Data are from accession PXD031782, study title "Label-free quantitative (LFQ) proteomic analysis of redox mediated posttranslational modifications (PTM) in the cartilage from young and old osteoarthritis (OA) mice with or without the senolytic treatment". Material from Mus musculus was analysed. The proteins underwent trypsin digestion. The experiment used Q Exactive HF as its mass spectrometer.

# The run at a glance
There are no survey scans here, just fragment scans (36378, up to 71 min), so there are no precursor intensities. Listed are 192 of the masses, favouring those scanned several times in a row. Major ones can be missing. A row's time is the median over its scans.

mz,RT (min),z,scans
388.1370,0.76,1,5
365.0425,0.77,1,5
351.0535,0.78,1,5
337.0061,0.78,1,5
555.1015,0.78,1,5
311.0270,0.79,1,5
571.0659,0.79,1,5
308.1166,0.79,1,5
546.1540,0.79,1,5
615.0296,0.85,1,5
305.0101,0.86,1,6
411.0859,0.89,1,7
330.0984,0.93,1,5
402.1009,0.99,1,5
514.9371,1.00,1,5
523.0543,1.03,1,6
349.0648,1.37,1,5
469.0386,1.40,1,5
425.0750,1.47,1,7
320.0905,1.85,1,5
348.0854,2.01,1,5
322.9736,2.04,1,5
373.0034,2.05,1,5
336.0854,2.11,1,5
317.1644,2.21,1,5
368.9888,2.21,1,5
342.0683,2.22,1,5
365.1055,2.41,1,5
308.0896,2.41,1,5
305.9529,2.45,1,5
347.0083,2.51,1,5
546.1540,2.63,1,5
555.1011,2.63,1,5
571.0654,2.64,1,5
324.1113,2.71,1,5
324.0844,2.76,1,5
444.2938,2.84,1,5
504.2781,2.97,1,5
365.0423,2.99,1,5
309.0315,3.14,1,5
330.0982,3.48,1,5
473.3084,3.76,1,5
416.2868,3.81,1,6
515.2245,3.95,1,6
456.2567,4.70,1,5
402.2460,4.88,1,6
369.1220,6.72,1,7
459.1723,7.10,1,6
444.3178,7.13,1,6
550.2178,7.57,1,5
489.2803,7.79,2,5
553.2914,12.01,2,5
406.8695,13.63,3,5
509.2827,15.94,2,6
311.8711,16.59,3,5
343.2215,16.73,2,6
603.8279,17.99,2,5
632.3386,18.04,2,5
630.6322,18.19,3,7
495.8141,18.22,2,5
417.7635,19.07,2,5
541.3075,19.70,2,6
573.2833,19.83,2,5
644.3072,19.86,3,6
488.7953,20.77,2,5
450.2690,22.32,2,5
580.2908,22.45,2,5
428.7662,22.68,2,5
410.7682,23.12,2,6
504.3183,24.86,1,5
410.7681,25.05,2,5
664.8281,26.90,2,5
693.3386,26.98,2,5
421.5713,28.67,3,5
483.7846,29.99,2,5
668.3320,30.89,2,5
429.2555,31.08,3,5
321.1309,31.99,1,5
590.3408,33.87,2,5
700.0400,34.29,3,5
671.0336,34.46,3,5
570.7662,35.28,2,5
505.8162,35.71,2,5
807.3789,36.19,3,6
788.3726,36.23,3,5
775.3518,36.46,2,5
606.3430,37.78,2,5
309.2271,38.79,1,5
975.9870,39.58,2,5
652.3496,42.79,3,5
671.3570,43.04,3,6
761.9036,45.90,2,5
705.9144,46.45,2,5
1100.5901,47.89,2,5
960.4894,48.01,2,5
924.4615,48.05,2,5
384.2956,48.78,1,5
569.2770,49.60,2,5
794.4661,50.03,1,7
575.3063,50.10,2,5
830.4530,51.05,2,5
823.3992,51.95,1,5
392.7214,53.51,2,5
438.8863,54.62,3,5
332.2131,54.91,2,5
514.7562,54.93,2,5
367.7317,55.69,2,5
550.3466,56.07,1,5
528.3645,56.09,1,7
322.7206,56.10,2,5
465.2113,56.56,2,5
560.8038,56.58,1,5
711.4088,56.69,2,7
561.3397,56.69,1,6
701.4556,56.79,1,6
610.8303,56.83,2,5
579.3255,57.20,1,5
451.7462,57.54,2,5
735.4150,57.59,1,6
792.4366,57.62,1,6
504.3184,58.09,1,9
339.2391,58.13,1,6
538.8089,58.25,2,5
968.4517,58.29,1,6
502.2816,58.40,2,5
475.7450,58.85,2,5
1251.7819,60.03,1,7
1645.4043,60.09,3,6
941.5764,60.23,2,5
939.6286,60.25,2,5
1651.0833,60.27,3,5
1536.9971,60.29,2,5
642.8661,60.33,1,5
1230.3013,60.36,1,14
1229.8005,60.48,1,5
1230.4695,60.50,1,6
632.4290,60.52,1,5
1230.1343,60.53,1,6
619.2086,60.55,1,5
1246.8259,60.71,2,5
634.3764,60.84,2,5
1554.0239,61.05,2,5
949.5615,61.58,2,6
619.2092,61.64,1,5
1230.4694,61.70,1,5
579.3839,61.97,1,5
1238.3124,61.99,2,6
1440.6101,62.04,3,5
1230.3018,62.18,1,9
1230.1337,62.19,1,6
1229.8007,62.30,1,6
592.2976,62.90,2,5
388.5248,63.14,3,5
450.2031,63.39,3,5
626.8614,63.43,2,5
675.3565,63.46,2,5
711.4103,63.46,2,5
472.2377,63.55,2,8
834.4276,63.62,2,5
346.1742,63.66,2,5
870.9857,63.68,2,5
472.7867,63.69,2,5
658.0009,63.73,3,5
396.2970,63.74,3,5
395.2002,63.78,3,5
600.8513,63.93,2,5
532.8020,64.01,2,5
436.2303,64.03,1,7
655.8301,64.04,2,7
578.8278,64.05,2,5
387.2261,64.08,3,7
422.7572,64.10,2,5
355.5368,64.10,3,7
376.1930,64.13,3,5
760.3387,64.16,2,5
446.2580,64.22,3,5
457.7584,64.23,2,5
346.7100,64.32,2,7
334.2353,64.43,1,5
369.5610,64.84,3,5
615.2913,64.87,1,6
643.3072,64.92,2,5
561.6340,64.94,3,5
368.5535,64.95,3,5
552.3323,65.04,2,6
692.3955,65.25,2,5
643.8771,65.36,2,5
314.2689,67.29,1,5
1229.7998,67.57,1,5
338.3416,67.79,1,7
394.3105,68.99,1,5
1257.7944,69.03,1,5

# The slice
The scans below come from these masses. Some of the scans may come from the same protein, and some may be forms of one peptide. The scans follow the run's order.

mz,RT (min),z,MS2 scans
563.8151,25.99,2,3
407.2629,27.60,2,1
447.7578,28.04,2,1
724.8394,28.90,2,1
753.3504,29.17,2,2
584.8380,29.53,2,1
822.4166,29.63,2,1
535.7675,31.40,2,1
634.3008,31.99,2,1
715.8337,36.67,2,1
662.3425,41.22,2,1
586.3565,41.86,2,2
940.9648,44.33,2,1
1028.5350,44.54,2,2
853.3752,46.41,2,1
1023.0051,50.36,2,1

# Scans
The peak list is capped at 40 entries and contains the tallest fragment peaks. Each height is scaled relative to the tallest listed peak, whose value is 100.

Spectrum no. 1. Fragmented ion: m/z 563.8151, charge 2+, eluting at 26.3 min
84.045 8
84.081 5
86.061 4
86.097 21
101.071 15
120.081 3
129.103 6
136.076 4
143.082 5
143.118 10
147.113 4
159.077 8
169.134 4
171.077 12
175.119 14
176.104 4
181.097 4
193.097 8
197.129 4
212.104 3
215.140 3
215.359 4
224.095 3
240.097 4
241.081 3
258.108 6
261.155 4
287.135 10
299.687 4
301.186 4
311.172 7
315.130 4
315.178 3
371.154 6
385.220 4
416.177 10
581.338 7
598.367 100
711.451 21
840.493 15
Likeliest peptide: TGQEIPVNLR
Probability correct: 99%
Protein: Cytosolic non-specific dipeptidase (Cndp2, Q9D1A2)
Fragment ions: 84.045 imm E-H2O, 86.097 imm L/I, 101.071 imm Q, 159.077 b2, 169.134 int PV-CO, 175.119 y1, 197.129 int PV, 240.097 int QE-H2O, 258.108 int QE, 287.135 b3, 299.687 y5++, 311.172 int PVN, 315.130 int GQE, 385.220 y3-NH3, 416.177 b4, 581.338 y5-NH3, 598.367 y5, 711.451 y6, 840.493 y7

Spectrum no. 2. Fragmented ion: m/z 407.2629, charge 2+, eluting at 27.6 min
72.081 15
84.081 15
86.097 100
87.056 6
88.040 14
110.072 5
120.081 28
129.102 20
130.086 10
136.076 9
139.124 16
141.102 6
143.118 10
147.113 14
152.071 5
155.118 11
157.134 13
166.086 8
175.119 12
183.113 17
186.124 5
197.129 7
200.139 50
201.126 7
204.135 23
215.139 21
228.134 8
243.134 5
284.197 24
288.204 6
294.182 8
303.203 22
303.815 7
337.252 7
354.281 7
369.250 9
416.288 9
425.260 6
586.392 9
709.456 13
Likeliest peptide: NLGIIVGK
Probability correct: 99%
Protein: Nuclear antigen Sp100 (Sp100, Q8C405)
Fragment ions: 72.081 imm V, 84.081 imm K-NH3, 86.097 imm L/I, 87.056 a1, 129.102 y1-H2O, 130.086 y1-NH3, 147.113 y1, 186.124 y2-H2O, 200.139 a2, 204.135 y2, 228.134 b2, 284.197 int LGI, 303.203 y3, 416.288 y4, 586.392 y6

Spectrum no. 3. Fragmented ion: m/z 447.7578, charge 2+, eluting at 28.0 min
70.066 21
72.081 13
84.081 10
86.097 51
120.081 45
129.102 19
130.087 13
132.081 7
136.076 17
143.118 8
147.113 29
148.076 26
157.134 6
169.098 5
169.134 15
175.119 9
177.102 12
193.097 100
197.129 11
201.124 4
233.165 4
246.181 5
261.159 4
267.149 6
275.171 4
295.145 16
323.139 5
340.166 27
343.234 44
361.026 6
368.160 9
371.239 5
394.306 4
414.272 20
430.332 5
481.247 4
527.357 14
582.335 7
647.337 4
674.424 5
Likeliest peptide: [+57.0215]-YFIAPVK
Probability correct: 85%
Protein: Laminin subunit gamma-1 (Lamc1, P02468)
Fragment ions: 70.066 imm P, 72.081 imm V, 84.081 imm K-NH3, 86.097 imm L/I, 120.081 imm F, 129.102 y1-H2O, 130.087 y1-NH3, 136.076 imm Y, 147.113 y1, 169.098 int AP, 169.134 int PV-CO, 193.097 a1, 197.129 int PV, 233.165 int FI-CO, 246.181 y2, 261.159 int FI, 340.166 a2, 343.234 y3, 368.160 b2, 414.272 y4, 481.247 b3, 527.357 y5, 674.424 y6

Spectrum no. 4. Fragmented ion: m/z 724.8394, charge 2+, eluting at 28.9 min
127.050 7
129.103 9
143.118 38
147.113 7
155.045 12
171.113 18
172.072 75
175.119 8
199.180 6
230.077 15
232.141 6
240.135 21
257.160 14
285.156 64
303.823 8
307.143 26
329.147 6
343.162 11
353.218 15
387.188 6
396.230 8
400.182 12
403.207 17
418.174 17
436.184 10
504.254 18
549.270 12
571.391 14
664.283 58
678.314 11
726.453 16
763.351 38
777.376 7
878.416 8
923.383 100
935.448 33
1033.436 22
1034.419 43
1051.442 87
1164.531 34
Likeliest peptide: GNLLQC[+57.0215]VC[+57.0215]TGNGR
Probability correct: 99%
Protein: Fibronectin (Fn1, P11276)
Fragment ions: 155.045 b2-NH3, 172.072 b2, 175.119 y1, 232.141 y2, 257.160 a3, 285.156 b3, 403.207 y4, 418.174 int VC[+57.0215]TG, 504.254 y5, 664.283 y6, 763.351 y7, 923.383 y8, 1033.436 y9-H2O, 1034.419 y9-NH3, 1051.442 y9, 1164.531 y10
Looks chimeric with: AVNDLGTVEIEC[+57.0215]K [z=2] - 147.113 y1, 171.113 b2, 307.143 y2, 400.182 b4, 436.184 y3, 549.270 y4, 678.314 y5, 935.448 y8

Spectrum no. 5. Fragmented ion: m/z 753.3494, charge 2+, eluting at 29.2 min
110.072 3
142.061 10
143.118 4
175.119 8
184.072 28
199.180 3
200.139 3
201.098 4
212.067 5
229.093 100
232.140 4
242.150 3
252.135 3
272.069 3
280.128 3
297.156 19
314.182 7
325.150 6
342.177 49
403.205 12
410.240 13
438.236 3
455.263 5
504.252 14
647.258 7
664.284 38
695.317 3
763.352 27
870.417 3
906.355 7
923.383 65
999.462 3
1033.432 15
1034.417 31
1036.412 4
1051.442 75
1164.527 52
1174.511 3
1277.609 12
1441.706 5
Against scan 4, this peptide measures about 57.02 Da heavier. Recurring here: that scan's y2, y4, y5, y6, y7, y8, y9 and y10. Moved by the same mass: scan 4's b2 to 229.093, b3 to 342.177.
Likeliest peptide: [+57.0215]-GNLLQC[+57.0215]VC[+57.0215]TGNGR
Probability correct: 60%
Protein: Fibronectin (Fn1, P11276), if the peptide is right
Fragment ions: 175.119 y1, 201.098 a2, 212.067 b2-NH3, 229.093 b2, 232.140 y2, 242.150 int LQ, 314.182 a3, 325.150 b3-NH3, 342.177 b3, 403.205 y4, 438.236 b4-NH3, 455.263 b4, 504.252 y5, 647.258 y6-NH3, 664.284 y6, 763.352 y7, 906.355 y8-NH3, 923.383 y8, 1033.432 y9-H2O, 1034.417 y9-NH3, 1051.442 y9, 1164.527 y10, 1277.609 y11

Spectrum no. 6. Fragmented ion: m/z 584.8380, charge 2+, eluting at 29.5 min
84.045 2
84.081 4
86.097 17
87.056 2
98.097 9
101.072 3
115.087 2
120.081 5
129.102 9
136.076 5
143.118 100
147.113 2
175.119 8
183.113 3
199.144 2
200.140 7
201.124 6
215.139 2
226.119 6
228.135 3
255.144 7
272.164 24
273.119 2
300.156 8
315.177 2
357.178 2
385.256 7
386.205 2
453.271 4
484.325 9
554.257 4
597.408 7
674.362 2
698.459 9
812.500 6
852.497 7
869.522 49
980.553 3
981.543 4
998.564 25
Likeliest peptide: [+57.0215]-IEGNTLVIPR
Probability correct: 80%
Protein: Basement membrane-specific heparan sulfate proteoglycan core protein (Hspg2, E9PZ16), if the peptide is right
Fragment ions: 84.045 imm E-H2O, 86.097 imm L/I, 87.056 imm N, 143.118 a1, 175.119 y1, 215.139 int TL, 255.144 y2-NH3, 272.164 a2, 273.119 int GNT, 300.156 b2, 357.178 b3, 385.256 y3, 386.205 int GNTL, 484.325 y4, 554.257 b5-H2O, 597.408 y5, 698.459 y6, 812.500 y7, 852.497 y8-NH3, 869.522 y8, 980.553 y9-H2O, 981.543 y9-NH3, 998.564 y9

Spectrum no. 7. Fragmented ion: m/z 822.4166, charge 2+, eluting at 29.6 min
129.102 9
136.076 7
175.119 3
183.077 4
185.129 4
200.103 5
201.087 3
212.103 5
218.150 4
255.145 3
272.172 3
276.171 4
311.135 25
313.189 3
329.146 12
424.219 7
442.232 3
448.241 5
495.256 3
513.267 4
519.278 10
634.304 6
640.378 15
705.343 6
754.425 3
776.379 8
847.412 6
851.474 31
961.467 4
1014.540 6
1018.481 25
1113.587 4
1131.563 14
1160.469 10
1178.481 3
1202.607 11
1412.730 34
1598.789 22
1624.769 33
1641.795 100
Likeliest peptide: EAQLALGNAAADATEAK
Probability correct: 99%
Protein: Laminin subunit gamma-1 (Lamc1, P02468)
Fragment ions: 129.102 y1-H2O, 183.077 b2-H2O, 201.087 b2, 218.150 y2, 311.135 b3-H2O, 313.189 int AQL, 329.146 b3, 442.232 b4, 448.241 y4, 495.256 b5-H2O, 513.267 b5, 519.278 y5, 634.304 y6, 705.343 y7, 776.379 y8, 847.412 y9, 961.467 y10, 1018.481 y11, 1131.563 y12, 1202.607 y13

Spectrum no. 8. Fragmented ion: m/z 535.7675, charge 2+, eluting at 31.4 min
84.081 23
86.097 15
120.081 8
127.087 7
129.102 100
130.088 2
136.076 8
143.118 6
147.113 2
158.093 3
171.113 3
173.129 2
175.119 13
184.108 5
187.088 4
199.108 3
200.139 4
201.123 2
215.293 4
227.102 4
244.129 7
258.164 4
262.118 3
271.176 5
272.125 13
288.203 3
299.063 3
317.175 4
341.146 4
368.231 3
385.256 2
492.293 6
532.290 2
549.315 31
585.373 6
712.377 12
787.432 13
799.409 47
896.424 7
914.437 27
Likeliest peptide: [+57.0215]-VDSYGGFLR
Probability correct: 85%
Protein: Basement membrane-specific heparan sulfate proteoglycan core protein (Hspg2, E9PZ16)
Fragment ions: 86.097 imm L/I, 120.081 imm F, 129.102 a1, 136.076 imm Y, 158.093 y1-NH3, 175.119 y1, 244.129 a2, 262.118 int GGF, 271.176 y2-NH3, 272.125 b2, 288.203 y2, 341.146 b3-H2O, 492.293 y4, 532.290 y5-NH3, 549.315 y5, 712.377 y6, 799.409 y7, 896.424 b8, 914.437 y8

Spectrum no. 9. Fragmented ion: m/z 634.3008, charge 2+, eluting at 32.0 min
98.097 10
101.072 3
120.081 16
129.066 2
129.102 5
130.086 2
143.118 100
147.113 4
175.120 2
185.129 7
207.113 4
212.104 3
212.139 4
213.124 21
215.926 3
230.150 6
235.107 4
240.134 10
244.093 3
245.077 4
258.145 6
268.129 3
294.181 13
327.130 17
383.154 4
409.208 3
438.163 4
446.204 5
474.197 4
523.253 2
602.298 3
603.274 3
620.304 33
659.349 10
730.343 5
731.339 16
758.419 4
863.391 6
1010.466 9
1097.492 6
Likeliest peptide: [+57.0215]-LSFDQPNDFK
Probability correct: 90%
Protein: Basement membrane-specific heparan sulfate proteoglycan core protein (Hspg2, E9PZ16)
Fragment ions: 101.072 imm Q, 120.081 imm F, 129.102 y1-H2O, 130.086 y1-NH3, 143.118 a1, 147.113 y1, 207.113 int SF-CO, 212.104 int PN, 230.150 a2, 235.107 int SF, 240.134 b2-H2O, 244.093 int DQ, 258.145 b2, 294.181 y2, 327.130 int PND, 409.208 y3, 474.197 int PNDF, 523.253 y4, 602.298 y5-H2O, 603.274 y5-NH3, 620.304 y5, 731.339 y6-NH3, 863.391 y7, 1010.466 y8, 1097.492 y9

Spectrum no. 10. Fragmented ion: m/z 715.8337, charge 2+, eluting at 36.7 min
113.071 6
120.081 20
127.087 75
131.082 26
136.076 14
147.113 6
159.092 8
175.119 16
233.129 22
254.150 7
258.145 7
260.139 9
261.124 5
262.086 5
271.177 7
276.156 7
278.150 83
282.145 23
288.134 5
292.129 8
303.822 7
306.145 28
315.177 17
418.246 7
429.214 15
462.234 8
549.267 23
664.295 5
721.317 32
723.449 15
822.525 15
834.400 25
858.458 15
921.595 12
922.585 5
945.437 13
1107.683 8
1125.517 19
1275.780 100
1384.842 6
Likeliest peptide: [+57.0215]-TFYQIGDSWEK
Probability correct: 65%
Protein: Fibronectin (Fn1, P11276), if the peptide is right
Fragment ions: 120.081 imm F, 131.082 a1, 136.076 imm Y, 147.113 y1, 159.092 imm W, 258.145 y2-H2O, 276.156 y2, 278.150 a2, 288.134 b2-H2O, 292.129 int YQ, 306.145 b2, 462.234 y3, 549.267 y4, 664.295 y5, 721.317 y6, 834.400 y7, 945.437 y8-NH3, 1125.517 y9

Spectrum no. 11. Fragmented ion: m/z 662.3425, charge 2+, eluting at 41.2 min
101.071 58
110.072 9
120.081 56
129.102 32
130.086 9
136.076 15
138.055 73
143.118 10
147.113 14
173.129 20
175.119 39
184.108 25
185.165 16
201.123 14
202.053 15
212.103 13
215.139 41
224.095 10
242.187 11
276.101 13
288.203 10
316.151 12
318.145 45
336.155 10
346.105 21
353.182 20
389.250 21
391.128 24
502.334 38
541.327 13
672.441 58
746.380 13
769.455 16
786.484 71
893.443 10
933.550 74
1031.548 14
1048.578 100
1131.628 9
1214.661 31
Likeliest peptide: [+57.0215]-AM[+15.9949]DFNGILTIR
Probability correct: 85%
Protein: Basement membrane-specific heparan sulfate proteoglycan core protein (Hspg2, E9PZ16)
Fragment ions: 101.071 a1, 120.081 imm F, 175.119 y1, 212.103 b2-CH4SO, 215.139 int LT, 276.101 b2, 288.203 y2, 389.250 y3, 391.128 b3, 502.334 y4, 672.441 y6, 769.455 y7-NH3, 786.484 y7, 933.550 y8, 1031.548 y9-NH3, 1048.578 y9

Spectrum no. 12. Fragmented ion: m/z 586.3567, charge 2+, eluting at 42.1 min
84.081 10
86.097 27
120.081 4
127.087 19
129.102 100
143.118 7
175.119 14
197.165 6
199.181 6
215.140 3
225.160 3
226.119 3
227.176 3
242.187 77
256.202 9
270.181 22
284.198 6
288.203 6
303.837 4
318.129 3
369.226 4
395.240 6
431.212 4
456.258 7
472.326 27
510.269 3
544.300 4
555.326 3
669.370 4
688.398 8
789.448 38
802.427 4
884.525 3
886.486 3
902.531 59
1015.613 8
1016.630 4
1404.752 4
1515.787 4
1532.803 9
Likeliest peptide: [+57.0215]-VLITTDLLAR
Probability correct: 85%
Protein: Eukaryotic initiation factor 4A-I (Eif4a1, P60843) (or a close relative)
Fragment ions: 86.097 imm L/I, 129.102 a1, 175.119 y1, 199.181 int LI-CO, 215.140 int IT, 227.176 int LI, 242.187 a2, 270.181 b2, 318.129 int TTD, 431.212 int ITTD, 472.326 y4, 688.398 y6, 789.448 y7, 884.525 y8-H2O, 902.531 y8, 1015.613 y9

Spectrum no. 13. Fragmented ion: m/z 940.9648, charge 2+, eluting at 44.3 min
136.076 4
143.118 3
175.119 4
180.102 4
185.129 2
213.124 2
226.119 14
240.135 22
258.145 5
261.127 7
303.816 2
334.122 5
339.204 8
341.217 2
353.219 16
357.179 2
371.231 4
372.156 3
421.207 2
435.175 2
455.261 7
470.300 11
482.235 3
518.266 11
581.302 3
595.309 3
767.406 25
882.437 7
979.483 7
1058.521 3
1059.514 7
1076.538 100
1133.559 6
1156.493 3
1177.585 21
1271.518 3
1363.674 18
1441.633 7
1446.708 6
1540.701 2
Likeliest peptide: [+57.0215]-VTIM[+15.9949]WTPPDSVVSGYR
Probability correct: 70%
Protein: Fibronectin (Fn1, P11276), if the peptide is right
Fragment ions: 136.076 imm Y, 175.119 y1, 240.135 b2-H2O, 258.145 b2, 261.127 int IM[+15.9949], 334.122 int M[+15.9949]W, 353.219 b3-H2O, 371.231 b3, 482.235 y4, 518.266 b4, 581.302 y5, 595.309 int PPDSVV, 767.406 y7, 882.437 y8, 979.483 y9, 1058.521 y10-H2O, 1059.514 y10-NH3, 1076.538 y10, 1177.585 y11, 1363.674 y12, 1446.708 y13-CH4SO

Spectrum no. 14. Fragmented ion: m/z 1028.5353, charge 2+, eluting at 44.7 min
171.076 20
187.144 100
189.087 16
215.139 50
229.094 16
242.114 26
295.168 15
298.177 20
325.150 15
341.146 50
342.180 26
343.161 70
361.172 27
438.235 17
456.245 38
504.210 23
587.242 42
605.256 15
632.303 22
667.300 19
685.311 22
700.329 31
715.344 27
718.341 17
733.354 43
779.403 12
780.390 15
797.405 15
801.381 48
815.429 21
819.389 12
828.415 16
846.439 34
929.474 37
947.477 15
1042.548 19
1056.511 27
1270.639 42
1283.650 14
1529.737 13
Likeliest peptide: STATINNIKPGADYTITLY
Probability correct: 90%
Protein: Fibronectin (Fn1, P11276)
Fragment ions: 171.076 b2-H2O, 189.087 b2, 242.114 b3-H2O, 295.168 y2, 341.146 int PGAD, 342.180 int INN, 343.161 b4-H2O, 361.172 b4, 456.245 b5-H2O, 504.210 int PGADY, 605.256 int PGADYT, 685.311 b7-NH3, 815.429 b8, 1283.650 b13

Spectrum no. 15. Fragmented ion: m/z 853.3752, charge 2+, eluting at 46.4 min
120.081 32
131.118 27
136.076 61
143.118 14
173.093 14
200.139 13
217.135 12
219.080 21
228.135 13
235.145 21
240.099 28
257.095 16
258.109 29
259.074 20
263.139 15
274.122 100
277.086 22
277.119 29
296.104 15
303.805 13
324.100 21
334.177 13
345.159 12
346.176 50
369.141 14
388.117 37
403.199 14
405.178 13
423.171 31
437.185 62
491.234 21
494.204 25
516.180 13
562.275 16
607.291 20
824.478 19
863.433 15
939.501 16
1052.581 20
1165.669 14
Likeliest peptide: LC[+57.0215]YVALDFEQEM[+15.9949]AT
Probability correct: 45%
Protein: Actin, cytoplasmic 2 (Actg1, P63260) (or a close relative), if the peptide is right
Fragment ions: 120.081 imm F, 136.076 imm Y, 173.093 y2-H2O, 274.122 b2, 334.177 int YVA, 405.178 int FEQ, 423.171 int C[+57.0215]YV, 437.185 b3, 494.204 int C[+57.0215]YVA, 607.291 b5

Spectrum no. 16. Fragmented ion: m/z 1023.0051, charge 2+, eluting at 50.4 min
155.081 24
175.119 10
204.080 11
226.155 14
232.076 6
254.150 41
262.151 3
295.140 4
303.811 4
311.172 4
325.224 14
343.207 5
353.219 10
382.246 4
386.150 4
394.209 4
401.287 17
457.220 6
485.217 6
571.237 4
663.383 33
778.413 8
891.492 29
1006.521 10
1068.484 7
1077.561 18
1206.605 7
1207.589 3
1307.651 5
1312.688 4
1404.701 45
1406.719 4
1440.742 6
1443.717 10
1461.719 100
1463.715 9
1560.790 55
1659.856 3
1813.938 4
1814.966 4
Likeliest peptide: C[+57.0215]APGVVGPTEADIDFDIIR
Probability correct: 99%
Protein: Filamin-A (Flna, Q8BTM8)
Fragment ions: 155.081 int PG, 175.119 y1, 204.080 a2, 232.076 b2, 254.150 int PGV, 353.219 int PGVV, 386.150 b4, 401.287 y3, 457.220 a5, 485.217 b5, 663.383 y5, 778.413 y6, 891.492 y7, 1006.521 y8, 1077.561 y9, 1206.605 y10, 1307.651 y11, 1404.701 y12, 1443.717 y13-H2O, 1461.719 y13, 1560.790 y14, 1659.856 y15, 1813.938 y17

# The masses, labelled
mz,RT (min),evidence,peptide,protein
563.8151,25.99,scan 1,TGQEIPVNLR,Cndp2
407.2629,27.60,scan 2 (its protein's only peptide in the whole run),NLGIIVGK,Sp100 (rests on one peptide)
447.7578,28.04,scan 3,[+57.0215]-YFIAPVK,Lamc1
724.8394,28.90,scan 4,GNLLQC[+57.0215]VC[+57.0215]TGNGR,Fn1
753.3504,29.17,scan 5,[+57.0215]-GNLLQC[+57.0215]VC[+57.0215]TGNGR (uncertain),"Fn1, if the peptide is right"
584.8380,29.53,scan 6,[+57.0215]-IEGNTLVIPR (uncertain),"Hspg2, if the peptide is right"
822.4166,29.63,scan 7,EAQLALGNAAADATEAK,Lamc1
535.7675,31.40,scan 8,[+57.0215]-VDSYGGFLR,Hspg2
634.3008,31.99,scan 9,[+57.0215]-LSFDQPNDFK,Hspg2
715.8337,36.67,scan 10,[+57.0215]-TFYQIGDSWEK (uncertain),"Fn1, if the peptide is right"
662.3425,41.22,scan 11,[+57.0215]-AM[+15.9949]DFNGILTIR,Hspg2
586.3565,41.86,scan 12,[+57.0215]-VLITTDLLAR,Eif4a1 (or a close relative)
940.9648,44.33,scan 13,[+57.0215]-VTIM[+15.9949]WTPPDSVVSGYR (uncertain),"Fn1, if the peptide is right"
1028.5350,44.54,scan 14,STATINNIKPGADYTITLY,Fn1
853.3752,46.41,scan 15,LC[+57.0215]YVALDFEQEM[+15.9949]AT (only a guess),"Actg1 (or a close relative), if the peptide is right"
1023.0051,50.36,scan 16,C[+57.0215]APGVVGPTEADIDFDIIR,Flna

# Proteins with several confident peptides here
- Scans 3 and 7: 2 peptides of Laminin subunit gamma-1 (Lamc1, P02468). These scans cover residues 556-562 and 1405-1421 of its 1607 residues.
- Scans 4 and 14: 2 peptides of Fibronectin (Fn1, P11276). These scans cover residues 254-266 and 1591-1609 of its 2477 residues. Scans 5, 10 and 13 may belong here too.
- Scans 8, 9 and 11: 3 peptides of Basement membrane-specific heparan sulfate proteoglycan core protein (Hspg2, E9PZ16). These scans cover residues 542-551, 607-615 and 1817-1827 of its 4383 residues. Scan 6 may belong here too.